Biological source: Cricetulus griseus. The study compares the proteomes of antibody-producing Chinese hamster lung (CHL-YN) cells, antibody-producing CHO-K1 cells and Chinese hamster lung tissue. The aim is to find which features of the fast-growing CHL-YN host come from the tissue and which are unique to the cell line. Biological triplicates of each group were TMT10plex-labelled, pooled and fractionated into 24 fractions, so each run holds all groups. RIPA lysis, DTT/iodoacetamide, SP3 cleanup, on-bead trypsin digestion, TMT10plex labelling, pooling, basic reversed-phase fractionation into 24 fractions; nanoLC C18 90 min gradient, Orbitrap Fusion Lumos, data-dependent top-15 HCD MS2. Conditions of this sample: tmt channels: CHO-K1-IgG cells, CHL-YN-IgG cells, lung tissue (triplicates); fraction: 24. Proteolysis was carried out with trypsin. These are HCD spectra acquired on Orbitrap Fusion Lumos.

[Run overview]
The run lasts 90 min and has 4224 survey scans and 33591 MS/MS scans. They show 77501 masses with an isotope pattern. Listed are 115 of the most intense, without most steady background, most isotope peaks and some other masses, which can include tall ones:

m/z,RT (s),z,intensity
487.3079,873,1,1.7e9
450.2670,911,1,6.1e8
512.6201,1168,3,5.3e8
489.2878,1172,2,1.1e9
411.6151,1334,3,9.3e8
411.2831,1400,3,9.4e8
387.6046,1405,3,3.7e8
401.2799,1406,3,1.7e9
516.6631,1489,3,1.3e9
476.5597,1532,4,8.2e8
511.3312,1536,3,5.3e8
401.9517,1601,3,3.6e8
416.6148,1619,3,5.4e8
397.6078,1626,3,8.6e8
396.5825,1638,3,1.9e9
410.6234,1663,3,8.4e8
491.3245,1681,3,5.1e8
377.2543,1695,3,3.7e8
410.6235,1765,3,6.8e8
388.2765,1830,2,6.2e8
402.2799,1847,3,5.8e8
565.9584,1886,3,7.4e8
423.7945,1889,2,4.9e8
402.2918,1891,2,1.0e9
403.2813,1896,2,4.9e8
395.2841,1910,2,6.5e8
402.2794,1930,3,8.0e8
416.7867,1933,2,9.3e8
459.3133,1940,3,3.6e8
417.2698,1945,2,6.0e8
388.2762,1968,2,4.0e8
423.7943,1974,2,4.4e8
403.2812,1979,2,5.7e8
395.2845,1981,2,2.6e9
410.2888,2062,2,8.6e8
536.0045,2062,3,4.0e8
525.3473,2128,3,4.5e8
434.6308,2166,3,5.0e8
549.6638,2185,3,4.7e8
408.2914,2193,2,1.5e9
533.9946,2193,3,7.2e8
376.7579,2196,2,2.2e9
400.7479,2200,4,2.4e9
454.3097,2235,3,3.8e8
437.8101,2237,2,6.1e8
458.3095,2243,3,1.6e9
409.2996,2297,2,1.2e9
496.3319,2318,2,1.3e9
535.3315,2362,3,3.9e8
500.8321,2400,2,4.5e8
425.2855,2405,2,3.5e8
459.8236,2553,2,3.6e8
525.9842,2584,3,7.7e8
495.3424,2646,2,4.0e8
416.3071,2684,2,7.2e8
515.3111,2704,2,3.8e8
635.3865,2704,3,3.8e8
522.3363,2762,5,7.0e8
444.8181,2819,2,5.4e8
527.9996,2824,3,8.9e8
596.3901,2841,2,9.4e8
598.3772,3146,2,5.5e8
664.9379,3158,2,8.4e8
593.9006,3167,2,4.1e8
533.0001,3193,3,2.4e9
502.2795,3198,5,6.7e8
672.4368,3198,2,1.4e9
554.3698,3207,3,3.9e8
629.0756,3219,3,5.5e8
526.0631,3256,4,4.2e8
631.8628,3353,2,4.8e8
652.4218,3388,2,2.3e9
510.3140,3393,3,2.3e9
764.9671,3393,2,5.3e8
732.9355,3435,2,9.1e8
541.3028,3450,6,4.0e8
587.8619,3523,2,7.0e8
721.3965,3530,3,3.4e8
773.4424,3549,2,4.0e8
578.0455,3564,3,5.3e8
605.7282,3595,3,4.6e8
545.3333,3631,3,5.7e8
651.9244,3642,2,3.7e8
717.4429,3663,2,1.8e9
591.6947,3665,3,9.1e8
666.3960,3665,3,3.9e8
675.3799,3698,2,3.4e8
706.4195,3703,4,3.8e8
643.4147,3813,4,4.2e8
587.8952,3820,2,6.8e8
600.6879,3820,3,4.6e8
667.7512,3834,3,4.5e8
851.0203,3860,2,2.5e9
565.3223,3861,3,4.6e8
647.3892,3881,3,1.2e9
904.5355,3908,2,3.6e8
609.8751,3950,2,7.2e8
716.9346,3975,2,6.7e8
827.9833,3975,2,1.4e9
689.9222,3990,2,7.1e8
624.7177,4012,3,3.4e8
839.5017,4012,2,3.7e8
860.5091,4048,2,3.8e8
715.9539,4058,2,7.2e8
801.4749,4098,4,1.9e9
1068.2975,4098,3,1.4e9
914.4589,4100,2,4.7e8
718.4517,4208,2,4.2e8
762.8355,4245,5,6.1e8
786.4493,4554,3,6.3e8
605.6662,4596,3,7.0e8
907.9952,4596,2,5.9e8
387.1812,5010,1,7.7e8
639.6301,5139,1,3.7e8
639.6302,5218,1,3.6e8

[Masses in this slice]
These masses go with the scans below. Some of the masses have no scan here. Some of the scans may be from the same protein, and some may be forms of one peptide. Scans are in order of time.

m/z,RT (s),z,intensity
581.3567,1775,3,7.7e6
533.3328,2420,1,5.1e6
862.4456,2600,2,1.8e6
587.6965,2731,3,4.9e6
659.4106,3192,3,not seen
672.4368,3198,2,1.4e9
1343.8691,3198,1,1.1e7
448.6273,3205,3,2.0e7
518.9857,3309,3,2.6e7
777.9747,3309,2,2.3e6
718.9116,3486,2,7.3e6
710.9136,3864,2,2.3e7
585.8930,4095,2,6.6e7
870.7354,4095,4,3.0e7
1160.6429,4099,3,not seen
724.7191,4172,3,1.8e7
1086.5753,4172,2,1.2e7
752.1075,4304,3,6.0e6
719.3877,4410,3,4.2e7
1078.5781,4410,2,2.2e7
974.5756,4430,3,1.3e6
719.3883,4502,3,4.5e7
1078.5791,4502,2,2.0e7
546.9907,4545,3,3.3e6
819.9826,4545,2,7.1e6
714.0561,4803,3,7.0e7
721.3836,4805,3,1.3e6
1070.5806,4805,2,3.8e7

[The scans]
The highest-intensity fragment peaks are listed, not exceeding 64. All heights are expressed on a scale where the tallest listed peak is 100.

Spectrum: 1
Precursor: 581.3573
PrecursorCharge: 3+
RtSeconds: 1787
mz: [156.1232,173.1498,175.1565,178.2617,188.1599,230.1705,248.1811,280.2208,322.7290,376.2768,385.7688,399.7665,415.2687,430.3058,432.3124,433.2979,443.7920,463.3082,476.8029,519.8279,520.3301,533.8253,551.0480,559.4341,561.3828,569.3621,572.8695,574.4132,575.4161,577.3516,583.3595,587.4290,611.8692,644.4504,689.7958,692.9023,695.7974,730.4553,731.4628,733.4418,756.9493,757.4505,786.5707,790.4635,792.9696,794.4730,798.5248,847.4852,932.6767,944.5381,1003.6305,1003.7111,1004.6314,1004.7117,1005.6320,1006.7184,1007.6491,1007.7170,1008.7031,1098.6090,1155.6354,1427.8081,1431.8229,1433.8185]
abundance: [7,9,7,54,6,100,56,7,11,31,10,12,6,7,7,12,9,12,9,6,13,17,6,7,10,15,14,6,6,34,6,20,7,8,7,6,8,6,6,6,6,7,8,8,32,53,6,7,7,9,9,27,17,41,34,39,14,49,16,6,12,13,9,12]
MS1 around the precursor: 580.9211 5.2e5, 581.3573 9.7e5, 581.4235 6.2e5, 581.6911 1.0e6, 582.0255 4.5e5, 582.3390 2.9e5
Proposed peptide: (tmt)-K(tmt)GPGPGGGVGGSK(tmt), probability 99%
Peak annotations: {"230.1705": "cleaved tag", "577.3516": "y4", "376.2768": "y1", "587.4290": "b1", "533.8253": "b8++", "520.3301": "y3", "399.7665": "b4++", "463.3082": "y2", "1155.6354": "y12", "322.7290": "b2++", "944.5381": "y9", "476.8029": "b6++", "644.4504": "b2", "790.4635": "y7", "611.8692": "b10++", "559.4341": "a1", "847.4852": "y8", "583.3595": "b9++", "733.4418": "y6", "1098.6090": "y11", "798.5248": "b4"}

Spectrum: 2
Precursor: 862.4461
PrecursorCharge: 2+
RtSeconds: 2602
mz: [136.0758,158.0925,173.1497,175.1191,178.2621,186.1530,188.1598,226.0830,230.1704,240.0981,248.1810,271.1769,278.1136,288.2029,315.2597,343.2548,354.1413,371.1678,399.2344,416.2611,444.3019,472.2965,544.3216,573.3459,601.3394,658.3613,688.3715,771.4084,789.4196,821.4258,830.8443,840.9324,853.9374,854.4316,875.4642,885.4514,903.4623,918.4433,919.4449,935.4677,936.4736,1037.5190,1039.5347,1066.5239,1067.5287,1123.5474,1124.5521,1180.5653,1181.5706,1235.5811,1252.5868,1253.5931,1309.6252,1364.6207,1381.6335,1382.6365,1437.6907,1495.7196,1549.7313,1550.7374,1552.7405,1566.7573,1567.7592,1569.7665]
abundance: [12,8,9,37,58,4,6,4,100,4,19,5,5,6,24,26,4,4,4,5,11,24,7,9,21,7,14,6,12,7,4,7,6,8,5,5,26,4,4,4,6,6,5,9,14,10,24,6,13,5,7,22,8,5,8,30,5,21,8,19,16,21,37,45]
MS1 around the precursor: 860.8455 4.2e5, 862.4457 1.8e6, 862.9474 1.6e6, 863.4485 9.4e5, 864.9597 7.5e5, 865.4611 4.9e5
Proposed peptide: (tmt)-LEESTNYNQQLR, probability 99%
Peak annotations: {"230.1704": "cleaved tag", "175.1191": "y1", "903.4623": "b6", "343.2548": "b1", "472.2965": "b2", "315.2597": "a1", "601.3394": "b3", "688.3715": "b4", "136.0758": "immonium Y", "789.4196": "b5", "444.3019": "a2", "1123.5474": "y9", "1066.5239": "b7", "573.3459": "a3", "158.0925": "y1-NH3", "1381.6335": "y11", "854.4316": "parent-NH3++ isotope", "658.3613": "y5", "544.3216": "y4", "821.4258": "y6", "1252.5868": "y10", "1180.5653": "b8", "853.9374": "parent-NH3++", "288.2029": "y2", "771.4084": "b5-H2O", "416.2611": "y3", "271.1769": "y2-NH3", "885.4514": "b6-H2O", "875.4642": "a6", "935.4677": "y7", "919.4449": "y7-NH3 isotope", "918.4433": "y7-NH3", "371.1678": "internal NQQ", "399.2344": "y3-NH3"}

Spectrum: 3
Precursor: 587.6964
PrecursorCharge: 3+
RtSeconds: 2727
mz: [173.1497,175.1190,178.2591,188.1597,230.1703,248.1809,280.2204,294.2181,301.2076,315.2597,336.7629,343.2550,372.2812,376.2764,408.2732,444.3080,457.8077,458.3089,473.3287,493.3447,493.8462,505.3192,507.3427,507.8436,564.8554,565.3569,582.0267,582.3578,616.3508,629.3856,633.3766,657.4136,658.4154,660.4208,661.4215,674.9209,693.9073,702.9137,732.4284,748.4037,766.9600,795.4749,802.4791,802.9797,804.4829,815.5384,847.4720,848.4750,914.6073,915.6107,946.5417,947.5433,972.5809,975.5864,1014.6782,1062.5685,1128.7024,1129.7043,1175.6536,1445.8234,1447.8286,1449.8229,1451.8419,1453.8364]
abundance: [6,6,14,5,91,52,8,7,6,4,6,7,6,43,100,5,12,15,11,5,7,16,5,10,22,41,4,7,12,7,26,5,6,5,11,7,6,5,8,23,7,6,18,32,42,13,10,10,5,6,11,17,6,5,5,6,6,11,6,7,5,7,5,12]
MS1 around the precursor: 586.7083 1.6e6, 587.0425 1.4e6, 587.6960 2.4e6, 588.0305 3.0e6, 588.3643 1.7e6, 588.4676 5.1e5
Proposed peptide: (tmt)-K(tmt)LDVVDQEK(tmt), probability 99%
Peak annotations: {"408.2732": "b3++", "230.1703": "cleaved tag", "376.2764": "y1", "633.3766": "y3", "748.4037": "y4", "564.8554": "b6++", "505.3192": "y2", "815.5384": "b3", "616.3508": "y3-NH3", "457.8077": "b4++", "946.5417": "y6", "848.4750": "y5 isotope", "847.4720": "y5", "294.2181": "b1++", "1128.7024": "b6", "914.6073": "b4", "507.3427": "b5++"}

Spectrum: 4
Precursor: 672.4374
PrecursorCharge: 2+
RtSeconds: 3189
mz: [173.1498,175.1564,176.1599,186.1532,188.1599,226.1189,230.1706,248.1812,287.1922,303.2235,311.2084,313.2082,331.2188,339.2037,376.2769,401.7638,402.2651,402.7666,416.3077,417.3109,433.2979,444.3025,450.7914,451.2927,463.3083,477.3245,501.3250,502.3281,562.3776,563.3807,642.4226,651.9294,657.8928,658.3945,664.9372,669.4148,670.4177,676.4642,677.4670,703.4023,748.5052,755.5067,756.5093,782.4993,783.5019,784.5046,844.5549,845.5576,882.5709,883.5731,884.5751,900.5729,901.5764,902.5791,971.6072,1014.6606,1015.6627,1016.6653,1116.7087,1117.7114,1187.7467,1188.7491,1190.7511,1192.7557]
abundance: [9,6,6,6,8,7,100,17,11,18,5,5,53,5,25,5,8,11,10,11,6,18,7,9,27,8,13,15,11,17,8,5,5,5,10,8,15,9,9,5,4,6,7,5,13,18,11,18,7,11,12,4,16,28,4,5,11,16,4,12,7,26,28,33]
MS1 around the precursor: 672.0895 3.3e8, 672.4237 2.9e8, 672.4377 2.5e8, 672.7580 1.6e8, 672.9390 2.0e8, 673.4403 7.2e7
Proposed peptide: (tmt)-TIGPALVSK(tmt), probability 99%
Peak annotations: {"230.1706": "cleaved tag", "331.2188": "b1", "463.3083": "y2", "376.2769": "y1", "303.2235": "a1", "444.3025": "b2", "501.3250": "b3", "562.3776": "y3", "416.3077": "a2", "669.4148": "b5", "882.5709": "y7-H2O", "226.1189": "internal GPA", "450.7914": "y7++", "339.2037": "internal IGPA", "782.4993": "b6", "900.5729": "y7"}

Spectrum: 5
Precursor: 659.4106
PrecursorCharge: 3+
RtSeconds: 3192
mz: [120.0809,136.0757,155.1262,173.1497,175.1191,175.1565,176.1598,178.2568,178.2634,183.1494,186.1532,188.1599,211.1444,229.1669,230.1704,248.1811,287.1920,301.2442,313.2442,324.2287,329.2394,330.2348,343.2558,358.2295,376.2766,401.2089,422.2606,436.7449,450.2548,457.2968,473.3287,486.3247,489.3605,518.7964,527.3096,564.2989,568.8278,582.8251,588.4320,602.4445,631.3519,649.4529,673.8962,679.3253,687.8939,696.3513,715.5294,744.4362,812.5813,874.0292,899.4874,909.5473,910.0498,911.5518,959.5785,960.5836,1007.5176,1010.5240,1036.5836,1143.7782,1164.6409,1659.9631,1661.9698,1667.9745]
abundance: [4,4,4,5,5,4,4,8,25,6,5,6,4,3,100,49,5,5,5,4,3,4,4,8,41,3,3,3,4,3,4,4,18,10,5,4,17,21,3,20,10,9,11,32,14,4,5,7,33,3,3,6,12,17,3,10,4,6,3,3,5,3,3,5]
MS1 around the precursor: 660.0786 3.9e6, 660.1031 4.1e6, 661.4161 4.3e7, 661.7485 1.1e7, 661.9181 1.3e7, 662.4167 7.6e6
Proposed peptide: (tmt)-GYNDK(tmt)QPILLK(tmt), probability 99%
Peak annotations: {"230.1704": "cleaved tag", "376.2766": "y1", "812.5813": "y5", "679.3253": "b4", "582.8251": "b6++", "602.4445": "y3", "489.3605": "y2", "687.8939": "b8++", "518.7964": "b5++", "631.3519": "b7++", "649.4529": "y7++", "744.4362": "b9++", "1164.6409": "b6", "715.5294": "y4", "287.1920": "b1", "564.2989": "b3", "136.0757": "immonium Y", "324.2287": "internal PIL", "450.2548": "b2", "422.2606": "a2", "1036.5836": "b5"}

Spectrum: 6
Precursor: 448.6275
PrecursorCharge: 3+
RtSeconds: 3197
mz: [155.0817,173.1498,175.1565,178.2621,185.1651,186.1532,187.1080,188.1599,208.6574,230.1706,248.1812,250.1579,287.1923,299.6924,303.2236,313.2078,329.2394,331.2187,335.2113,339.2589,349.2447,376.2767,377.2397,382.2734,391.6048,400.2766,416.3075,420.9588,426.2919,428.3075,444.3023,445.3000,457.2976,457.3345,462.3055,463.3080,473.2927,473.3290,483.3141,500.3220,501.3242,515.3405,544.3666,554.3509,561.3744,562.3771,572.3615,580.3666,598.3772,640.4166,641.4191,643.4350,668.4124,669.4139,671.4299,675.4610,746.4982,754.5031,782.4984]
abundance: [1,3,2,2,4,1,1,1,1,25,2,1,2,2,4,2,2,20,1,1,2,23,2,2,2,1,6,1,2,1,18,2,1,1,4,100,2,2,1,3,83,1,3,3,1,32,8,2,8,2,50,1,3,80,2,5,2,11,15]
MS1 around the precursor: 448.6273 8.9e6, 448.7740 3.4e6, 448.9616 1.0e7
The same neutral mass as scan 4, in a different charge state and at about the same time. Shared peaks include that scan's b1, b2, b3, b5, b6, y1, y2 and y3.
Proposed peptide: (tmt)-TIGPALVSK(tmt), probability 99%
Peak annotations: {"463.3080": "y2", "501.3242": "b3", "669.4139": "b5", "641.4191": "a5", "562.3771": "y3", "230.1706": "cleaved tag", "376.2767": "y1", "331.2187": "b1", "444.3023": "b2", "782.4984": "b6", "754.5031": "a6", "598.3772": "b4", "416.3075": "a2", "675.4610": "y4", "303.2236": "a1", "544.3666": "y3-H2O", "426.2919": "b2-H2O", "445.3000": "y2-H2O", "746.4982": "y5", "473.3290": "a3", "580.3666": "b4-H2O", "483.3141": "b3-H2O", "155.0817": "internal GP", "187.1080": "internal VS"}

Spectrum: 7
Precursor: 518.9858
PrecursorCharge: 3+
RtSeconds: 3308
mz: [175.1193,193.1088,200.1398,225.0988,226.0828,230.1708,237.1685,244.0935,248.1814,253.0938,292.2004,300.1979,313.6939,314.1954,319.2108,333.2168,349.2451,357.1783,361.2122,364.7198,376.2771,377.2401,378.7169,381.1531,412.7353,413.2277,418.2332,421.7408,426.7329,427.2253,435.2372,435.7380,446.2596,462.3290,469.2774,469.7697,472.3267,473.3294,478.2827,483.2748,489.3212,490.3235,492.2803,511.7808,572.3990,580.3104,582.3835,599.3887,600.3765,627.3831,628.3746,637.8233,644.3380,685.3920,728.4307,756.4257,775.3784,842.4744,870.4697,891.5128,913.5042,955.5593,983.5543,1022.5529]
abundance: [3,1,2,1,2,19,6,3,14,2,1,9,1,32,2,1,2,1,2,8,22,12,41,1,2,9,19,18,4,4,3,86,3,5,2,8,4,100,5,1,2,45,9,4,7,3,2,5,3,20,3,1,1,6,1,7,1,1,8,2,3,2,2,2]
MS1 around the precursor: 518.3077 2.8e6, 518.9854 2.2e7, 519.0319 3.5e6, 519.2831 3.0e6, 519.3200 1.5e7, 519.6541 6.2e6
Proposed peptide: (tmt)-FLHENLVPK(tmt), probability 99%
Peak annotations: {"473.3294": "y2", "435.7380": "b5++", "490.3235": "b2", "378.7169": "b4++", "314.1954": "b3++", "376.2771": "y1", "627.3831": "b3", "230.1708": "cleaved tag", "377.2401": "b1", "492.2803": "b6++", "870.4697": "b5", "572.3990": "y3", "756.4257": "b4", "237.1685": "y2++", "599.3887": "a3", "462.3290": "a2", "427.2253": "b5-NH3++", "426.7329": "b5-H2O++", "244.0935": "internal EN", "226.0828": "internal EN-H2O", "349.2451": "a1", "983.5543": "b6", "955.5593": "a6", "728.4307": "a4", "357.1783": "internal ENL", "381.1531": "internal HEN", "842.4744": "a5", "483.2748": "b6-H2O++"}

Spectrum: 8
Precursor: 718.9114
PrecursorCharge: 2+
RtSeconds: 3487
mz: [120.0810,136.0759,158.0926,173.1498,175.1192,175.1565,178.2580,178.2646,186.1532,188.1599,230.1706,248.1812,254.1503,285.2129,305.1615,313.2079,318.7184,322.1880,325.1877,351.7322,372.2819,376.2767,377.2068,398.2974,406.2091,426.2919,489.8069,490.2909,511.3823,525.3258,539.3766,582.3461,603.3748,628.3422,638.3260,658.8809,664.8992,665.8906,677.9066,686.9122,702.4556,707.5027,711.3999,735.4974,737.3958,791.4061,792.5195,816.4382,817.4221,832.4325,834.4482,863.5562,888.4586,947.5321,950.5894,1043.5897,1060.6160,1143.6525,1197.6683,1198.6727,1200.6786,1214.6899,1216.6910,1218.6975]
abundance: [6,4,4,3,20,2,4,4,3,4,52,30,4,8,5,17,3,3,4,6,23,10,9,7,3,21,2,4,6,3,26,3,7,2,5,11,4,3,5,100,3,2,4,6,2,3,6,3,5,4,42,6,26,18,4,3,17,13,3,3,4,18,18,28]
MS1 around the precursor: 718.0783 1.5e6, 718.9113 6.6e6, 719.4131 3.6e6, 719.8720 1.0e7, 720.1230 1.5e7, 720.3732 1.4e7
Proposed peptide: (tmt)-M(ox)ILPVGASTFR, probability 99%
Peak annotations: {"686.9122": "parent-CH4SO++", "230.1706": "cleaved tag", "834.4482": "y8", "539.3766": "b3-CH4SO", "426.2919": "b2-CH4SO", "175.1192": "y1", "947.5321": "y9", "1060.6160": "y10", "377.2068": "b1", "603.3748": "b3", "735.4974": "b5-CH4SO", "792.5195": "b6-CH4SO", "120.0810": "immonium F", "863.5562": "b7-CH4SO", "817.4221": "y8-NH3", "305.1615": "y2-NH3", "638.3260": "y6", "490.2909": "b2", "950.5894": "b8-CH4SO", "254.1503": "internal PVG", "325.1877": "internal PVGA", "158.0926": "y1-NH3", "816.4382": "y8-H2O", "322.1880": "y2", "406.2091": "y3-NH3", "1043.5897": "y10-NH3", "737.3958": "y7"}

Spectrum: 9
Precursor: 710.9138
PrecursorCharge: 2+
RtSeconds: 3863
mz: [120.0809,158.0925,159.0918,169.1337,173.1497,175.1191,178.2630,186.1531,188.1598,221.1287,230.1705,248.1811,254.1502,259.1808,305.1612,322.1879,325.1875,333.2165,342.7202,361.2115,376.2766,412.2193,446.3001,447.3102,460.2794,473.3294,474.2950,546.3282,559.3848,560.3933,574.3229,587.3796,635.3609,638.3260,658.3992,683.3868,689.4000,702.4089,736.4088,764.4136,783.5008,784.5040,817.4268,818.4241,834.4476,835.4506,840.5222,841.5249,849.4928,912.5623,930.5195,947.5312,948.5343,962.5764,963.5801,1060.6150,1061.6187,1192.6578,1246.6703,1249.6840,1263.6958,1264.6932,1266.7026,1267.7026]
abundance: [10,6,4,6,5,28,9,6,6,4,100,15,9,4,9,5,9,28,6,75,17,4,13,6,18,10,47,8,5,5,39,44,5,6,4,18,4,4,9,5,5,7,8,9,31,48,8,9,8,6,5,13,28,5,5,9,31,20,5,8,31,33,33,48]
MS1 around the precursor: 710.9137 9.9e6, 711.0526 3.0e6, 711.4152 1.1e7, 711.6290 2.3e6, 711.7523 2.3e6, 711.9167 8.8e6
Relative to scan 8, the neutral mass is about 16.00 Da lighter. Recurring here: scan 8's y1, y2, y6, y8, y9 and y10. Shifted by that mass: that scan's b1 to 361.2115, b2 to 474.2950, b3 to 587.3796.
Proposed peptide: (tmt)-MILPVGASTFR, probability 99%
Peak annotations: {"230.1705": "cleaved tag", "361.2115": "b1", "474.2950": "b2", "587.3796": "b3", "834.4476": "y8", "333.2165": "a1", "175.1191": "y1", "446.3001": "a2", "947.5312": "y9", "120.0809": "immonium F", "1060.6150": "y10", "305.1612": "y2-NH3", "325.1875": "internal PVGA", "254.1502": "internal PVG", "817.4268": "y8-NH3", "840.5222": "b6", "158.0925": "y1-NH3", "638.3260": "y6", "783.5008": "b5", "559.3848": "a3", "322.1879": "y2", "412.2193": "internal PVGAS"}

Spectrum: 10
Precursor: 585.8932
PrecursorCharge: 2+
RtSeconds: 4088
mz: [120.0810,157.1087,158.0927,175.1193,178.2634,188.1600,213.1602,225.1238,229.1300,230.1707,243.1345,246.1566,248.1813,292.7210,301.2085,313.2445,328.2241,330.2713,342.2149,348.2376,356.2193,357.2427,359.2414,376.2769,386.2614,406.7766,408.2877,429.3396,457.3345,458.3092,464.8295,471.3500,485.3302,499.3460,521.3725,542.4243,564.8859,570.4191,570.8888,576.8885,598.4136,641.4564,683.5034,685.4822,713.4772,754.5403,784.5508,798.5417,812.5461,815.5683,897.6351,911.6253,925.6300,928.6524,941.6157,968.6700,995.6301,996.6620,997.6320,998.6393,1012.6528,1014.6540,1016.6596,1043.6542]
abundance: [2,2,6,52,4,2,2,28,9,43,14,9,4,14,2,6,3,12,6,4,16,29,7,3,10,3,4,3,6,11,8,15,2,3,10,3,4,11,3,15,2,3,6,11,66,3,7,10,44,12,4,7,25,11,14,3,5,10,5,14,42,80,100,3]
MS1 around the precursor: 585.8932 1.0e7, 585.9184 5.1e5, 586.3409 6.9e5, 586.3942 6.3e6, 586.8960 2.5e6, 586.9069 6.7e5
Proposed peptide: (ac)-SILK(tmt)VLAR, probability 99%
Peak annotations: {"713.4772": "b4", "175.1193": "y1", "812.5461": "b5", "230.1707": "cleaved tag", "357.2427": "b4++", "225.1238": "b2-H2O", "925.6300": "b6", "356.2193": "b3", "471.3500": "internal LK(tmt)", "576.8885": "parent-H2O++", "243.1345": "b2", "815.5683": "y5", "570.4191": "internal LK(tmt)V", "458.3092": "y4", "928.6524": "y6", "685.4822": "a4", "521.3725": "y7++", "798.5417": "y5-NH3", "996.6620": "b7", "229.1300": "y2-NH3", "246.1566": "y2", "464.8295": "y6++", "784.5508": "a5", "911.6253": "y6-NH3", "359.2414": "y3", "158.0927": "y1-NH3", "457.3345": "internal K(tmt)V", "683.5034": "internal ILK(tmt)V", "342.2149": "y3-NH3", "408.2877": "y5++", "897.6351": "a6", "348.2376": "b4-H2O++", "429.3396": "internal K(tmt)V-CO", "328.2241": "a3", "406.7766": "b5++", "641.4564": "internal K(tmt)VLA", "968.6700": "a7", "213.1602": "internal VL", "157.1087": "y1-H2O"}

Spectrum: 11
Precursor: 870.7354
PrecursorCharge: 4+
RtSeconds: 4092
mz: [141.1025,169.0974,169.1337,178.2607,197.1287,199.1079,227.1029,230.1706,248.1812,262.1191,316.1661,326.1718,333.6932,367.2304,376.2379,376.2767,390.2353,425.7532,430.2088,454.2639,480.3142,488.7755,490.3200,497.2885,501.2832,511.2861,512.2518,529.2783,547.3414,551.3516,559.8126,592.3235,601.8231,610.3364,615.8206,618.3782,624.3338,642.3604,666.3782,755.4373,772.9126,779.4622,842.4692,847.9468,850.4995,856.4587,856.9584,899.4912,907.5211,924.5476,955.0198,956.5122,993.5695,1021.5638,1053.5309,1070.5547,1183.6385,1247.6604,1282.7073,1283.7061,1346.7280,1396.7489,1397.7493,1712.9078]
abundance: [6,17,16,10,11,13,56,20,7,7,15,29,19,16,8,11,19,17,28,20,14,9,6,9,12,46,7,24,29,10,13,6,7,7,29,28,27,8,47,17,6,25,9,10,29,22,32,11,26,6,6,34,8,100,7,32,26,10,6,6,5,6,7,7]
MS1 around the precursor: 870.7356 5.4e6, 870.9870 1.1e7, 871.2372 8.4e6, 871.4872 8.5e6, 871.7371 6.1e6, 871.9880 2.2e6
Proposed peptide: (tmt)-HIADLAGNPEVILPVPAFNVINGGSHAGNK(tmt), probability 99%
Peak annotations: {"1021.5638": "b8", "227.1029": "internal PE", "666.3782": "b4", "511.2861": "b8++", "956.5122": "y8", "1070.5547": "y9", "856.9584": "y15++ isotope", "547.3414": "y3", "615.8206": "b10-NH3++", "850.4995": "b6", "326.1718": "internal PEV", "430.2088": "internal PAFN", "618.3782": "y4", "624.3338": "b10++", "1183.6385": "y10", "907.5211": "b7", "779.4622": "b5", "529.2783": "internal PAFNV", "856.4587": "y15++", "454.2639": "b7++", "230.1706": "cleaved tag", "333.6932": "b4++", "390.2353": "b5++", "755.4373": "y5", "169.0974": "internal PA", "425.7532": "b6++", "367.2304": "b1", "169.1337": "internal PV-CO", "316.1661": "internal PAF", "480.3142": "b2", "199.1079": "internal PE-CO", "559.8126": "b9++", "899.4912": "y7", "197.1287": "internal PV", "376.2767": "y1", "847.9468": "y15-NH3++", "1247.6604": "b10", "551.3516": "b3", "842.4692": "y6", "993.5695": "a8", "642.3604": "internal PAFNVI", "1053.5309": "y9-NH3", "262.1191": "internal FN", "1397.7493": "y12 isotope", "1283.7061": "y11 isotope", "1396.7489": "y12", "141.1025": "internal PA-CO", "592.3235": "y10++", "1282.7073": "y11", "490.3200": "y2", "1346.7280": "b11"}

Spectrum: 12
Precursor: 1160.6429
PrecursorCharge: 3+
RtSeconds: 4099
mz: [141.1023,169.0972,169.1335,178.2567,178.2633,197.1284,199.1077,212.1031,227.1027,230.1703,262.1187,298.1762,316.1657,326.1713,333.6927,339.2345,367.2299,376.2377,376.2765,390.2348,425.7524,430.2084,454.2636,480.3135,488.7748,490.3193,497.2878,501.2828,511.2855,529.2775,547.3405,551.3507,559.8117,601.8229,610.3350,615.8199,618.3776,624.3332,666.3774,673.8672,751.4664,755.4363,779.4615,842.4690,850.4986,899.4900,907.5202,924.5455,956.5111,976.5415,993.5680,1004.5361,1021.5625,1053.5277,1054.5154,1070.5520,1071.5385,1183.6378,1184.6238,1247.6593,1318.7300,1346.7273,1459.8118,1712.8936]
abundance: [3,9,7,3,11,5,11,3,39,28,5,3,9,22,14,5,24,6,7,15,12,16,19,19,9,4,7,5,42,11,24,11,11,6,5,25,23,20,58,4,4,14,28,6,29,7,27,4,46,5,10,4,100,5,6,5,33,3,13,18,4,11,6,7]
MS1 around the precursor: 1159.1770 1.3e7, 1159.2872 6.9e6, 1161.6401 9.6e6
The same neutral mass as scan 11, at another charge and at about the same time. The peaks in common include that scan's y3, y4, y5, y6, y7, y8, y9 and y10.
Proposed peptide: (tmt)-HIADLAGNPEVILPVPAFNVINGGSHAGNK(tmt), probability 99%
Peak annotations: {"1021.5625": "b8", "666.3774": "b4", "956.5111": "y8", "511.2855": "b8++", "227.1027": "internal PE", "850.4986": "b6", "779.4615": "b5", "230.1703": "cleaved tag", "907.5202": "b7", "615.8199": "b10-NH3++", "367.2299": "b1", "547.3405": "y3", "618.3776": "y4", "326.1713": "internal PEV", "624.3332": "b10++", "454.2636": "b7++", "480.3135": "b2", "1247.6593": "b10", "430.2084": "internal PAFN", "390.2348": "b5++", "333.6927": "b4++", "755.4363": "y5", "425.7524": "b6++", "529.2775": "internal PAFNV", "199.1077": "internal PE-CO", "1346.7273": "b11", "559.8117": "b9++", "551.3507": "b3", "993.5680": "a8", "169.0972": "internal PA", "316.1657": "internal PAF", "899.4900": "y7", "376.2765": "y1", "169.1335": "internal PV-CO", "1459.8118": "b12", "842.4690": "y6", "339.2345": "a1", "262.1187": "internal FN", "1053.5277": "y9-NH3", "1070.5520": "y9", "197.1284": "internal PV", "1004.5361": "b8-NH3", "751.4664": "a5", "1318.7300": "a11", "490.3193": "y2", "673.8672": "b11++", "212.1031": "internal NP", "141.1023": "internal PA-CO", "1183.6378": "y10"}

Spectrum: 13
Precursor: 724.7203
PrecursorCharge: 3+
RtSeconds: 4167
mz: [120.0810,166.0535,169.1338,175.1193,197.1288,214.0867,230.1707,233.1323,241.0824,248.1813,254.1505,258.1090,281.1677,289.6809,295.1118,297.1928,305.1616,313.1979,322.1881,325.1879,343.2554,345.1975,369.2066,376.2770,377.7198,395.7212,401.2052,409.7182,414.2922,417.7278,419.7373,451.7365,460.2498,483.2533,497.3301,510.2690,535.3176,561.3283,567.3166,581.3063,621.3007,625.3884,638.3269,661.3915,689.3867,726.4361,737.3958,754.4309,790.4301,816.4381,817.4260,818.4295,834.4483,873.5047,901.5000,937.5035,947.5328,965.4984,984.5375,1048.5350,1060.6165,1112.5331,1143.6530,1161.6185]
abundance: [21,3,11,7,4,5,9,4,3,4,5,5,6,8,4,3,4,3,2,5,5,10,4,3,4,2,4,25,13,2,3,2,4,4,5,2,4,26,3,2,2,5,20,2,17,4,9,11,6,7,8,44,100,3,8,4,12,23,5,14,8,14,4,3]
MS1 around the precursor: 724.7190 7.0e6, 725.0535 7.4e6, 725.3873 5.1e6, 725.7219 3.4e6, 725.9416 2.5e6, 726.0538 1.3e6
Relative to scan 8, this peptide measures about 735.33 Da heavier. Recurring here: scan 8's y1, y2, y6, y7, y8, y9 and y10. Moved by the same mass: that scan's b1 to 1112.5331 (b7 here).
Proposed peptide: (tmt)-LAM(ox)QEFM(ox)ILPVGASTFR, probability 99%
Peak annotations: {"834.4483": "y8", "818.4295": "b5", "561.3283": "b3", "965.4984": "b6", "120.0810": "immonium F", "638.3269": "y6", "689.3867": "b4", "1112.5331": "b7", "1048.5350": "b7-CH4SO", "414.2922": "b2", "947.5328": "y9", "754.4309": "b5-CH4SO", "169.1338": "internal PV-CO", "737.3958": "y7", "230.1707": "cleaved tag", "901.5000": "b6-CH4SO", "817.4260": "y8-NH3", "1060.6165": "y10", "175.1193": "y1", "816.4381": "y8-H2O", "790.4301": "a5", "254.1505": "internal PVG", "343.2554": "b1", "325.1879": "internal PVGA", "625.3884": "b4-CH4SO", "497.3301": "b3-CH4SO", "258.1090": "internal QE", "937.5035": "a6", "295.1118": "internal FM(ox)", "1143.6530": "y11-CH4SO", "197.1288": "internal PV", "305.1616": "y2-NH3", "1161.6185": "b8-CH4SO", "510.2690": "y4", "661.3915": "a4", "621.3007": "y6-NH3", "417.7278": "y8++", "581.3063": "y5", "322.1881": "y2"}

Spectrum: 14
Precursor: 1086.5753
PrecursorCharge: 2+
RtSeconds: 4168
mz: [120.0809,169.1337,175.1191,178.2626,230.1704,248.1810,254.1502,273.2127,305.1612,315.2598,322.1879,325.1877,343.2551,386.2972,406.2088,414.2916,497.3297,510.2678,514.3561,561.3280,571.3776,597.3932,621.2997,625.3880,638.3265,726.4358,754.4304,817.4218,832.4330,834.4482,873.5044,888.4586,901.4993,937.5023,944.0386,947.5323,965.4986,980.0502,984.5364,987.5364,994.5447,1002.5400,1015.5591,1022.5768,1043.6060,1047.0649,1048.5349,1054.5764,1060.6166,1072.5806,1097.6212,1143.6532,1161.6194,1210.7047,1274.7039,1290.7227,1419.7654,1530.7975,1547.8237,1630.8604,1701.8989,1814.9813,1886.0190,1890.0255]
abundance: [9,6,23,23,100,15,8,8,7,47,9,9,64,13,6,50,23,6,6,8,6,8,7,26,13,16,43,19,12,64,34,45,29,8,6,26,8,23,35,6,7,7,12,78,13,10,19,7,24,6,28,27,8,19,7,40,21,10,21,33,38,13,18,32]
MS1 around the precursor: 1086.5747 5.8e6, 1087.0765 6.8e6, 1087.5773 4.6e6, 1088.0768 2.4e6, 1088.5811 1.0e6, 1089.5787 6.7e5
The same neutral mass as scan 13, at another charge and at about the same time. Recurring here: that scan's b6, y1, y2, y4, y6, y8, y9 and y10.
Proposed peptide: (tmt)-LAM(ox)QEFM(ox)ILPVGASTFR, probability 99%
Peak annotations: {"230.1704": "cleaved tag", "343.2551": "b1", "834.4482": "y8", "414.2916": "b2", "315.2598": "a1", "754.4304": "b5-CH4SO", "1290.7227": "y12-CH4SO", "901.4993": "b6-CH4SO", "1143.6532": "y11-CH4SO", "947.5323": "y9", "625.3880": "b4-CH4SO", "1060.6166": "y10", "497.3297": "b3-CH4SO", "175.1191": "y1", "1419.7654": "y13-CH4SO", "1547.8237": "y14-CH4SO", "817.4218": "y8-NH3", "1048.5349": "b7-CH4SO", "386.2972": "a2", "638.3265": "y6", "120.0809": "immonium F", "322.1879": "y2", "325.1877": "internal PVGA", "937.5023": "a6", "561.3280": "b3", "1161.6194": "b8-CH4SO", "254.1502": "internal PVG", "965.4986": "b6", "305.1612": "y2-NH3", "1054.5764": "parent-CH4SO++", "1274.7039": "b9-CH4SO", "621.2997": "y6-NH3", "406.2088": "y3-NH3", "510.2678": "y4"}

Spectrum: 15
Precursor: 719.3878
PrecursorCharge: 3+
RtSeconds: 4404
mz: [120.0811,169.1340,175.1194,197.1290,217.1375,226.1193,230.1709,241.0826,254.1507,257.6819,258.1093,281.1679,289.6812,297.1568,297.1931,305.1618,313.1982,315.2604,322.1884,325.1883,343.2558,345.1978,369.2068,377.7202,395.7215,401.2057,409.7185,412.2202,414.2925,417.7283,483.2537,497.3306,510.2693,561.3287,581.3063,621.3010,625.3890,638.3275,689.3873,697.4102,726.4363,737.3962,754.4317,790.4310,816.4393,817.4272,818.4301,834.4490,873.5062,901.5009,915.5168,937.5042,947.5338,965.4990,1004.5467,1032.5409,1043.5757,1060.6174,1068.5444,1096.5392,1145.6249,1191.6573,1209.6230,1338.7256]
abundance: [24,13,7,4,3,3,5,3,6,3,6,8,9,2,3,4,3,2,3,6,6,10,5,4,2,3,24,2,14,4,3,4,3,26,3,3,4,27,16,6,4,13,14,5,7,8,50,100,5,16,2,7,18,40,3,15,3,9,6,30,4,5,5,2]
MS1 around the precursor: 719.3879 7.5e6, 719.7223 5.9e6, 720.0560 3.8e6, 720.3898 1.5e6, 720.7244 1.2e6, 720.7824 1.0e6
Against scan 14, this peptide measures about 15.99 Da lighter. The peaks in common include scan 14's b6, y1, y2, y4, y6, y8, y9 and y10.
Proposed peptide: (tmt)-LAM(ox)QEFMILPVGASTFR, probability 99%
Peak annotations: {"834.4490": "y8", "818.4301": "b5", "965.4990": "b6", "1096.5392": "b7", "638.3275": "y6", "561.3287": "b3", "120.0811": "immonium F", "947.5338": "y9", "901.5009": "b6-CH4SO", "689.3873": "b4", "1032.5409": "b7-CH4SO", "414.2925": "b2", "754.4317": "b5-CH4SO", "737.3962": "y7", "169.1340": "internal PV-CO", "1060.6174": "y10", "817.4272": "y8-NH3", "175.1194": "y1", "937.5042": "a6", "816.4393": "y8-H2O", "254.1507": "internal PVG", "258.1093": "internal QE", "343.2558": "b1", "1068.5444": "a7", "325.1883": "internal PVGA", "790.4310": "a5", "230.1709": "cleaved tag", "1209.6230": "b8", "1191.6573": "y11", "1145.6249": "b8-CH4SO", "197.1290": "internal PV", "625.3890": "b4-CH4SO", "497.3306": "b3-CH4SO", "305.1618": "y2-NH3", "417.7283": "y8++", "581.3063": "y5", "510.2693": "y4", "621.3010": "y6-NH3", "322.1884": "y2", "315.2604": "a1", "1338.7256": "y12", "412.2202": "internal PVGAS"}

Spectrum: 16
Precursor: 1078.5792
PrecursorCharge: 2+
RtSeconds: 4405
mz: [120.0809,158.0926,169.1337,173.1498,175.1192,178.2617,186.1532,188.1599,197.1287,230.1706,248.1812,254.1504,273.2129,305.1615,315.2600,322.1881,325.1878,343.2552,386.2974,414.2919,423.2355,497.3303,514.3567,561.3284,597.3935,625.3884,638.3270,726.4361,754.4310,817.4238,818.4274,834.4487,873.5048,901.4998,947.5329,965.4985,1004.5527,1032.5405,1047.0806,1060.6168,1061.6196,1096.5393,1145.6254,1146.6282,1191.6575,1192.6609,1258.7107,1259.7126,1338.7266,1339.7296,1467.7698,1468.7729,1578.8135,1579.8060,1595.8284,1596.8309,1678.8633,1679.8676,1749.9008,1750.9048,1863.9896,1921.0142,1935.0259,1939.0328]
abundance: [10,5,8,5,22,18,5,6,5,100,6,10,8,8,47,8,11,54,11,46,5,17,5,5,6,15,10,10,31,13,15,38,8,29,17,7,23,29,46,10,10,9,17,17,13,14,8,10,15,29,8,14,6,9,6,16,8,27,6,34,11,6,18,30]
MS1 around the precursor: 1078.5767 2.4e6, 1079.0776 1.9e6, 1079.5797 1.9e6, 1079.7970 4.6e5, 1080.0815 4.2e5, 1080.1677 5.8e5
Same neutral mass as scan 15, in a different charge state and at about the same time. Recurring here: scan 15's y1, y2, y6, y8, y9, y10, y11 and y12.
Proposed peptide: (tmt)-LAM(ox)QEFMILPVGASTFR, probability 99%
Peak annotations: {"230.1706": "cleaved tag", "343.2552": "b1", "315.2600": "a1", "414.2919": "b2", "834.4487": "y8", "754.4310": "b5-CH4SO", "901.4998": "b6-CH4SO", "1032.5405": "b7-CH4SO", "175.1192": "y1", "1146.6282": "b8-CH4SO isotope", "947.5329": "y9", "1145.6254": "b8-CH4SO", "497.3303": "b3-CH4SO", "818.4274": "b5", "1338.7266": "y12", "625.3884": "b4-CH4SO", "1192.6609": "y11 isotope", "817.4238": "y8-NH3", "1191.6575": "y11", "386.2974": "a2", "325.1878": "internal PVGA", "1061.6196": "y10 isotope", "1060.6168": "y10", "638.3270": "y6", "1259.7126": "b9-CH4SO isotope", "254.1504": "internal PVG", "120.0809": "immonium F", "1096.5393": "b7", "1579.8060": "y14-NH3 isotope", "322.1881": "y2", "1678.8633": "y15-CH4SO", "1467.7698": "y13", "305.1615": "y2-NH3", "1258.7107": "b9-CH4SO", "965.4985": "b6", "1749.9008": "y16-CH4SO", "1578.8135": "y14-NH3", "1595.8284": "y14", "561.3284": "b3", "158.0926": "y1-NH3", "423.2355": "y3"}

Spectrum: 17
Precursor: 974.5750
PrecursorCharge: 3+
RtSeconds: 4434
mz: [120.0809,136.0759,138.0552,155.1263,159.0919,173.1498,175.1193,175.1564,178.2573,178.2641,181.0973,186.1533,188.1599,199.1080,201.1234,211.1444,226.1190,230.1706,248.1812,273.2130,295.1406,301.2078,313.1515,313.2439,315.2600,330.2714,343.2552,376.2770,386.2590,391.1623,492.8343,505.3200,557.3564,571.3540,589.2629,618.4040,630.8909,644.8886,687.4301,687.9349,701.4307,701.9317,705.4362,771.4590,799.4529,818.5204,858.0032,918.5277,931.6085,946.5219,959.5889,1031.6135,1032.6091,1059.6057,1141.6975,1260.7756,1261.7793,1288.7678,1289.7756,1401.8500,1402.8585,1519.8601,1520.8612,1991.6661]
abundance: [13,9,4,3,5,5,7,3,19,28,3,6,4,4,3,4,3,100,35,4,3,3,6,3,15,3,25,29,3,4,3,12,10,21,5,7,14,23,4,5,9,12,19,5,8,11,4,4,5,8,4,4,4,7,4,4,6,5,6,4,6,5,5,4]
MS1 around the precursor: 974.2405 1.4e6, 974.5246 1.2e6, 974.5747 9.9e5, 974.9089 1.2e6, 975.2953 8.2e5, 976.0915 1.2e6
Proposed peptide: (tmt)-LPTK(tmt)NEFIPTNFEILSLEK(tmt) at M+1, probability 99%
Peak annotations: {"230.1706": "cleaved tag", "376.2770": "y1", "343.2552": "b1", "644.8886": "b7++", "571.3540": "b6++", "705.4362": "y4", "315.2600": "a1", "120.0809": "immonium F", "701.9317": "b8++ isotope", "505.3200": "y2", "818.5204": "y5", "701.4307": "b8++", "946.5219": "y14-NH3++", "799.4529": "internal PTK(tmt)NE", "618.4040": "y3", "1402.8585": "b8 isotope", "313.1515": "internal PTN", "1289.7756": "b7 isotope", "1261.7793": "a7 isotope", "1520.8612": "y11 isotope", "1288.7678": "b7", "589.2629": "internal PTNFE", "931.6085": "y6", "1519.8601": "y11", "1401.8500": "b8", "1260.7756": "a7", "1141.6975": "b6", "687.4301": "y4-H2O", "391.1623": "internal NEF", "295.1406": "internal PTN-H2O"}

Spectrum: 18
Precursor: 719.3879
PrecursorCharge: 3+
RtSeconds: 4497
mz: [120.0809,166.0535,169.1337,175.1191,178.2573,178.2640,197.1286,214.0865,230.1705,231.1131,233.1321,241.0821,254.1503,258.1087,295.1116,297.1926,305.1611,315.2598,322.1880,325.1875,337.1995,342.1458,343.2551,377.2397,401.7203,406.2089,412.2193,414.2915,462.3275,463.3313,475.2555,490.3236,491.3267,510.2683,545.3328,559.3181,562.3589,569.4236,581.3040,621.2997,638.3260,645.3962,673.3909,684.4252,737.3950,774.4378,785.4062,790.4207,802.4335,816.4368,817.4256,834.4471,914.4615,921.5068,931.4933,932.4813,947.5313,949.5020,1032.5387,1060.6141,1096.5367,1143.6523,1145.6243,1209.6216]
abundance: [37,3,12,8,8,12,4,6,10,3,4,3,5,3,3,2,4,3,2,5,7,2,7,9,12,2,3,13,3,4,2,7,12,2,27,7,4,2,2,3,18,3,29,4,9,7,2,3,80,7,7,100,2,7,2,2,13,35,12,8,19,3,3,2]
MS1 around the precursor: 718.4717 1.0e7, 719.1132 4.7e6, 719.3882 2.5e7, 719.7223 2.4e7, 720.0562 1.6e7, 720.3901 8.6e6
Same precursor as scan 15, but 2 min later. A modification may sit on another residue here, which would move the fragments between the two sites. Shared peaks include scan 15's y2, y4, y5, y6, y7, y8, y9 and y10.
Proposed peptide: (tmt)-LAMQEFM(ox)ILPVGASTFR, probability 99%
Peak annotations: {"834.4471": "y8", "802.4335": "b5", "120.0809": "immonium F", "949.5020": "b6", "673.3909": "b4", "545.3328": "b3", "1096.5367": "b7", "638.3260": "y6", "947.5313": "y9", "414.2915": "b2", "169.1337": "internal PV-CO", "1032.5387": "b7-CH4SO", "230.1705": "cleaved tag", "737.3950": "y7", "175.1191": "y1", "1060.6141": "y10", "817.4256": "y8-NH3", "774.4378": "a5", "921.5068": "a6", "816.4368": "y8-H2O", "343.2551": "b1", "254.1503": "internal PVG", "325.1875": "internal PVGA", "305.1611": "y2-NH3", "197.1286": "internal PV", "645.3962": "a4", "295.1116": "internal FM(ox)", "1143.6523": "y11-CH4SO", "412.2193": "internal PVGAS", "1145.6243": "b8-CH4SO", "315.2598": "a1", "621.2997": "y6-NH3", "258.1087": "internal QE", "931.4933": "b6-H2O", "932.4813": "b6-NH3", "510.2683": "y4", "785.4062": "b5-NH3", "322.1880": "y2", "581.3040": "y5", "1209.6216": "b8", "406.2089": "y3-NH3"}

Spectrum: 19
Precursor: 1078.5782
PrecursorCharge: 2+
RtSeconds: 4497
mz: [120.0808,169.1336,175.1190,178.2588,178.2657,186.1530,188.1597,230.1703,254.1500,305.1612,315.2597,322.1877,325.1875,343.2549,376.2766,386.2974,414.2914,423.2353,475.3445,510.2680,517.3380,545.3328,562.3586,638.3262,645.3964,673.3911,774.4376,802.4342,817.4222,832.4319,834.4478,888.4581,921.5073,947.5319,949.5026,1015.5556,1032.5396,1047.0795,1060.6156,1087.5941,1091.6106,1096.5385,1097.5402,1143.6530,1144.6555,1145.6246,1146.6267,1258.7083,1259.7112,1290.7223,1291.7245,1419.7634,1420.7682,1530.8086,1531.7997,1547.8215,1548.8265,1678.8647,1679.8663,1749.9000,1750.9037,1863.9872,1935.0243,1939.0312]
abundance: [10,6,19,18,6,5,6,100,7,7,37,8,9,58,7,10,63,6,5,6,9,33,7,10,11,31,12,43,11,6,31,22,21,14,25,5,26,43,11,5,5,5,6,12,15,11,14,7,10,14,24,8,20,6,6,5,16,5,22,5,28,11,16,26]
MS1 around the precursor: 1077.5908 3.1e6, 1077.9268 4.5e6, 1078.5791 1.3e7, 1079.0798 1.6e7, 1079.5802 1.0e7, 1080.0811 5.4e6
The same neutral mass as scan 18, at another charge and at about the same time. Shared peaks include scan 18's b7, y1, y2, y4, y6, y8, y9 and y10.
Proposed peptide: (tmt)-LAMQEFM(ox)ILPVGASTFR, probability 99%
Peak annotations: {"230.1703": "cleaved tag", "414.2914": "b2", "343.2549": "b1", "802.4342": "b5", "315.2597": "a1", "545.3328": "b3", "834.4478": "y8", "673.3911": "b4", "1032.5396": "b7-CH4SO", "949.5026": "b6", "921.5073": "a6", "175.1190": "y1", "1144.6555": "y11-CH4SO isotope", "1290.7223": "y12-CH4SO", "1146.6267": "b8-CH4SO isotope", "947.5319": "y9", "774.4376": "a5", "1143.6530": "y11-CH4SO", "1145.6246": "b8-CH4SO", "1060.6156": "y10", "817.4222": "y8-NH3", "645.3964": "a4", "120.0808": "immonium F", "638.3262": "y6", "1259.7112": "b9-CH4SO isotope", "386.2974": "a2", "517.3380": "a3", "325.1875": "internal PVGA", "1419.7634": "b10", "322.1877": "y2", "254.1500": "internal PVG", "305.1612": "y2-NH3", "1258.7083": "b9-CH4SO", "423.2353": "y3", "1097.5402": "b7 isotope", "510.2680": "y4", "1547.8215": "y14-CH4SO", "1678.8647": "y15-CH4SO", "1749.9000": "y16-CH4SO", "1096.5385": "b7"}

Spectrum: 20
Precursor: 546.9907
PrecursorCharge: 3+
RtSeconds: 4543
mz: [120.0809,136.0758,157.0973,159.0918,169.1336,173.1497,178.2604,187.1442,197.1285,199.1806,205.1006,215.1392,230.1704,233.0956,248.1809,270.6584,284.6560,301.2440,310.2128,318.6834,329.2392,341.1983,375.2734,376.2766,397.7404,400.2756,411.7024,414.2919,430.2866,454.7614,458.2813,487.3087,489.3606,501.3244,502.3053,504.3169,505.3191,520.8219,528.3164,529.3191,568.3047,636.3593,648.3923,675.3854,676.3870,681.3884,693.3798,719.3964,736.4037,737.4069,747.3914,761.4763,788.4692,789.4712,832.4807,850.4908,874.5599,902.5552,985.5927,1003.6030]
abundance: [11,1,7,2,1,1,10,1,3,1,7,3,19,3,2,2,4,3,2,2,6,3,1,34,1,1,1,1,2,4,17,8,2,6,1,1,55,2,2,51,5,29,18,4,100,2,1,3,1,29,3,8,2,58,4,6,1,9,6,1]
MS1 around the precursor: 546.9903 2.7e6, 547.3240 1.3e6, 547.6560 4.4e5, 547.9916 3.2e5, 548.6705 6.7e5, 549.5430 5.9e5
Proposed peptide: (tmt)-VEAFLLTMEK(tmt), probability 99%
Peak annotations: {"676.3870": "b4", "789.4712": "b5", "505.3191": "y2", "529.3191": "b3", "376.2766": "y1", "636.3593": "y3", "737.4069": "y4", "230.1704": "cleaved tag", "648.3923": "a4", "458.2813": "b2", "120.0809": "immonium F", "902.5552": "b6", "761.4763": "a5", "487.3087": "y2-H2O", "205.1006": "internal TM-CO", "329.2392": "b1", "850.4908": "y5", "985.5927": "b7-H2O", "501.3244": "a3", "832.4807": "y5-H2O", "301.2440": "a1", "233.0956": "internal TM", "215.1392": "internal LT", "197.1285": "internal LT-H2O", "719.3964": "y4-H2O", "430.2866": "a2", "318.6834": "y3++", "187.1442": "internal LT-CO", "874.5599": "a6", "1003.6030": "b7"}

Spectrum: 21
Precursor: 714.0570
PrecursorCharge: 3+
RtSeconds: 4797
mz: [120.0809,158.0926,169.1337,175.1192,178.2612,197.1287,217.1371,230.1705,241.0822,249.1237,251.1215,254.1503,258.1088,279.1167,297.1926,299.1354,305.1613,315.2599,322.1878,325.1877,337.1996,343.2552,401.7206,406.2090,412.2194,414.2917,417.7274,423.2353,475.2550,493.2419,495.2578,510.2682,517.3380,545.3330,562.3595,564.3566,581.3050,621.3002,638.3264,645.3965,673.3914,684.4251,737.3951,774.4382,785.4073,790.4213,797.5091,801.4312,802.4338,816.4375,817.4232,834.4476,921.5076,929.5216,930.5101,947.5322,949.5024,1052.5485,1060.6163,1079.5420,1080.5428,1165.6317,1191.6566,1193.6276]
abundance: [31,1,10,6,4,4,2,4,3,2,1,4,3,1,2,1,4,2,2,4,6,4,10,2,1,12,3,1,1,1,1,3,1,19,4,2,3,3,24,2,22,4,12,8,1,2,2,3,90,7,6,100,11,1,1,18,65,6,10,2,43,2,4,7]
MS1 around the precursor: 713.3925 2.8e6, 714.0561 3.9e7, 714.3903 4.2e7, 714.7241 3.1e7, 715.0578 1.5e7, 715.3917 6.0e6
Against scan 15, the neutral mass is about 15.99 Da lighter. The peaks in common include scan 15's y5, y6, y7, y8, y8++, y9, y10 and y11. Moved by the same mass: scan 15's b3 to 545.3330, b4 to 673.3914, b5 to 802.4338, b6 to 949.5024, b7 to 1080.5428.
Proposed peptide: (tmt)-LAMQEFMILPVGASTFR, probability 99%
Peak annotations: {"834.4476": "y8", "802.4338": "b5", "949.5024": "b6", "1080.5428": "b7", "120.0809": "immonium F", "638.3264": "y6", "673.3914": "b4", "545.3330": "b3", "947.5322": "y9", "737.3951": "y7", "414.2917": "b2", "921.5076": "a6", "169.1337": "internal PV-CO", "1060.6163": "y10", "774.4382": "a5", "1193.6276": "b8", "816.4375": "y8-H2O", "1052.5485": "a7", "817.4232": "y8-NH3", "175.1192": "y1", "254.1503": "internal PVG", "1191.6566": "y11", "343.2552": "b1", "325.1877": "internal PVGA", "197.1287": "internal PV", "230.1705": "cleaved tag", "305.1613": "y2-NH3", "417.7274": "y8++", "510.2682": "y4", "258.1088": "internal QE", "581.3050": "y5", "621.3002": "y6-NH3", "645.3965": "a4", "322.1878": "y2", "1165.6317": "a8", "249.1237": "internal TF", "315.2599": "a1", "406.2090": "y3-NH3", "412.2194": "internal PVGAS", "279.1167": "internal FM", "251.1215": "internal FM-CO", "929.5216": "y9-H2O", "158.0926": "y1-NH3", "423.2353": "y3", "517.3380": "a3", "493.2419": "y4-NH3", "785.4073": "b5-NH3", "930.5101": "y9-NH3"}

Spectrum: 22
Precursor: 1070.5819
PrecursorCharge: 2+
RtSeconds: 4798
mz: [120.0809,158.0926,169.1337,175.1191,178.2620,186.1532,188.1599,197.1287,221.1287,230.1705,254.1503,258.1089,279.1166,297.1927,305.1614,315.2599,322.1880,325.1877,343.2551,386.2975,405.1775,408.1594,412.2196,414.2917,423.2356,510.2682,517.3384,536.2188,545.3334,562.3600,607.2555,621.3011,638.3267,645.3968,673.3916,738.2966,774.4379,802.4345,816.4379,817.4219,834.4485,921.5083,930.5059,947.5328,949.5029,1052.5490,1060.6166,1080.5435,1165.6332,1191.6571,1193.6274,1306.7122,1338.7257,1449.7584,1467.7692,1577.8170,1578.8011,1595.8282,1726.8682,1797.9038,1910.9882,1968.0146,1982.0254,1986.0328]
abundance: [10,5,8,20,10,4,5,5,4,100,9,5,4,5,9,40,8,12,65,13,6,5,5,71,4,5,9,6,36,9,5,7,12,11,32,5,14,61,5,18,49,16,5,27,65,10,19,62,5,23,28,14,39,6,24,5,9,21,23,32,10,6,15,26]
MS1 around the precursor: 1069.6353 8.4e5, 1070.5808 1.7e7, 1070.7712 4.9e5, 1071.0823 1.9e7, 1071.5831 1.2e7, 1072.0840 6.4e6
Same neutral mass as scan 21, in a different charge state and at about the same time. Shared peaks include scan 21's y2, y3, y4, y6, y8, y9, y10 and y11.
Proposed peptide: (tmt)-LAMQEFMILPVGASTFR, probability 99%
Peak annotations: {"230.1705": "cleaved tag", "414.2917": "b2", "343.2551": "b1", "949.5029": "b6", "1080.5435": "b7", "802.4345": "b5", "834.4485": "y8", "315.2599": "a1", "1338.7257": "y12", "545.3334": "b3", "1797.9038": "y16", "673.3916": "b4", "1193.6274": "b8", "947.5328": "y9", "1467.7692": "y13", "1726.8682": "y15", "1191.6571": "y11", "1595.8282": "y14", "175.1191": "y1", "1060.6166": "y10", "817.4219": "y8-NH3", "921.5083": "a6", "1306.7122": "b9", "774.4379": "a5", "386.2975": "a2", "638.3267": "y6", "325.1877": "internal PVGA", "645.3968": "a4", "1052.5490": "a7", "120.0809": "immonium F", "1578.8011": "y14-NH3", "254.1503": "internal PVG", "305.1614": "y2-NH3", "517.3384": "a3", "322.1880": "y2", "169.1337": "internal PV-CO", "621.3011": "y6-NH3", "536.2188": "internal MQEF", "405.1775": "internal QEF", "1449.7584": "y13-H2O", "408.1594": "internal EFM", "158.0926": "y1-NH3", "1165.6332": "a8", "258.1089": "internal QE", "930.5059": "y9-NH3", "197.1287": "internal PV", "510.2682": "y4", "412.2196": "internal PVGAS", "1577.8170": "y14-H2O", "816.4379": "y8-H2O", "279.1166": "internal FM", "423.2356": "y3"}

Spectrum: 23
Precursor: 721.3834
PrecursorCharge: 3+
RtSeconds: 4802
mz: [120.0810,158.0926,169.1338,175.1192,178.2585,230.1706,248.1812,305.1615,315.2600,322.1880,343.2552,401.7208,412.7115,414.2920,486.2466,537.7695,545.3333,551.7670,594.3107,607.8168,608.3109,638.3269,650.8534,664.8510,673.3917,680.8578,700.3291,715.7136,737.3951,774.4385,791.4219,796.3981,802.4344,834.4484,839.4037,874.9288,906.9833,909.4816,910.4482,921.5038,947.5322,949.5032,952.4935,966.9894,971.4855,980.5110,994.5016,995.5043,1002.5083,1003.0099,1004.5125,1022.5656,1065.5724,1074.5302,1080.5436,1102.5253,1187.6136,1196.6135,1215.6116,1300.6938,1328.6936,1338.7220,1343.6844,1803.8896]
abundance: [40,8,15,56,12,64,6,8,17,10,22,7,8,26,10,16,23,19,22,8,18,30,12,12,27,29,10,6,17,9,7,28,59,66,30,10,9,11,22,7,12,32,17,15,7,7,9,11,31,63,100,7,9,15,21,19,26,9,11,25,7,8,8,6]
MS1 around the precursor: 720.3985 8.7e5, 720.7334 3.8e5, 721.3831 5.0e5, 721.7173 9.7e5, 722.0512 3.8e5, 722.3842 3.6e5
Relative to scan 22, this peptide measures about 21.98 Da heavier. Shared peaks include that scan's b3, b4, y1, y2, y6, y8, y9 and y12. Moved by the same mass: that scan's b6 to 971.4855, b7 to 1102.5253, b8 to 1215.6116, b9 to 1328.6936.
Proposed peptide: (tmt)-LAMQEFMILPVGASTFR + a sodium ion in place of a proton (+21.982 Da) (site open), probability 90%
Peak annotations: {"834.4484": "y8", "230.1706": "cleaved tag", "175.1192": "y1", "120.0810": "immonium F", "638.3269": "y6", "673.3917": "b4", "1187.6136": "a8", "414.2920": "b2", "1300.6938": "a9", "545.3333": "b3", "343.2552": "b1", "910.4482": "y16++", "1102.5253": "b7", "737.3951": "y7", "315.2600": "a1", "1074.5302": "a7", "947.5322": "y9", "1215.6116": "b8", "322.1880": "y2", "874.9288": "y15++", "305.1615": "y2-NH3", "158.0926": "y1-NH3", "1338.7220": "y12", "1328.6936": "b9", "971.4855": "b6", "715.7136": "parent-NH3+++"}

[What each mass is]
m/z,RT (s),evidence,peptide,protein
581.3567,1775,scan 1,(tmt)-K(tmt)GPGPGGGVGGSK(tmt),ArfGAP with FG repeats 2 (A0A8C2MK64)
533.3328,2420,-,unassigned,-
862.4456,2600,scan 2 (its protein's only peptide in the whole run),(tmt)-LEESTNYNQQLR,Ccdc88a (rests on one peptide)
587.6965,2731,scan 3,(tmt)-K(tmt)LDVVDQEK(tmt),phosphopyruvate hydratase (A0A9J7JD91)
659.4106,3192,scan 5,(tmt)-GYNDK(tmt)QPILLK(tmt),Ide
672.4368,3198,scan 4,(tmt)-TIGPALVSK(tmt),phosphopyruvate hydratase (A0A9J7JD91)
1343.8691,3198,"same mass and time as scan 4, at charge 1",(tmt)-TIGPALVSK(tmt),phosphopyruvate hydratase (A0A9J7JD91)
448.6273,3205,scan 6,(tmt)-TIGPALVSK(tmt),phosphopyruvate hydratase (A0A9J7JD91)
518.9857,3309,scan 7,(tmt)-FLHENLVPK(tmt),Ivd
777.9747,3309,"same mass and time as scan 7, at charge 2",(tmt)-FLHENLVPK(tmt),Ivd
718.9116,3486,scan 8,(tmt)-M(ox)ILPVGASTFR,phosphopyruvate hydratase (A0A9J7JD91)
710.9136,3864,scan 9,(tmt)-MILPVGASTFR,phosphopyruvate hydratase (A0A9J7JD91)
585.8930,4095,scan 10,(ac)-SILK(tmt)VLAR,phosphopyruvate hydratase (A0A9J7JD91)
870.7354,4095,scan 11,(tmt)-HIADLAGNPEVILPVPAFNVINGGSHAGNK(tmt),phosphopyruvate hydratase (A0A9J7JD91)
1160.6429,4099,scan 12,(tmt)-HIADLAGNPEVILPVPAFNVINGGSHAGNK(tmt),phosphopyruvate hydratase (A0A9J7JD91)
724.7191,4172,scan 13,(tmt)-LAM(ox)QEFM(ox)ILPVGASTFR,phosphopyruvate hydratase (A0A9J7JD91)
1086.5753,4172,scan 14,(tmt)-LAM(ox)QEFM(ox)ILPVGASTFR,phosphopyruvate hydratase (A0A9J7JD91)
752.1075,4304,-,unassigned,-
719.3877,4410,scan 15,(tmt)-LAM(ox)QEFMILPVGASTFR,phosphopyruvate hydratase (A0A9J7JD91)
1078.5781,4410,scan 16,(tmt)-LAM(ox)QEFMILPVGASTFR,phosphopyruvate hydratase (A0A9J7JD91)
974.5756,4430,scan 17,(tmt)-LPTK(tmt)NEFIPTNFEILSLEK(tmt) at M+1,Ide
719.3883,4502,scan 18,(tmt)-LAMQEFM(ox)ILPVGASTFR,phosphopyruvate hydratase (A0A9J7JD91)
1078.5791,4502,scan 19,(tmt)-LAMQEFM(ox)ILPVGASTFR,phosphopyruvate hydratase (A0A9J7JD91)
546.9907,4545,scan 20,(tmt)-VEAFLLTMEK(tmt),Ide
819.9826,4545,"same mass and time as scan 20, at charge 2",(tmt)-VEAFLLTMEK(tmt),Ide
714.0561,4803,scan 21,(tmt)-LAMQEFMILPVGASTFR,phosphopyruvate hydratase (A0A9J7JD91)
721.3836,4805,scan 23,"(tmt)-LAMQEFMILPVGASTFR plus a sodium ion in place of a proton (+21.982 Da), site not determined",phosphopyruvate hydratase (A0A9J7JD91)
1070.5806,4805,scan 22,(tmt)-LAMQEFMILPVGASTFR,phosphopyruvate hydratase (A0A9J7JD91)

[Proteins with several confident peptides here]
- Scans 3, 4, 6, 8, 9, 10, 11, 12, 13, 14, 15, 16, 18, 19, 21, 22 and 23: 6 peptides of phosphopyruvate hydratase (LOC113830659, A0A9J7JD91). These scans cover residues 2-9, 72-89 and 133-179 of its 434 residues.
- Scans 5, 17 and 20: 3 peptides of Insulin-degrading enzyme (Ide, A0A9J7JGJ6). These scans cover residues 525-543, 634-644 and 864-873 of its 1020 residues.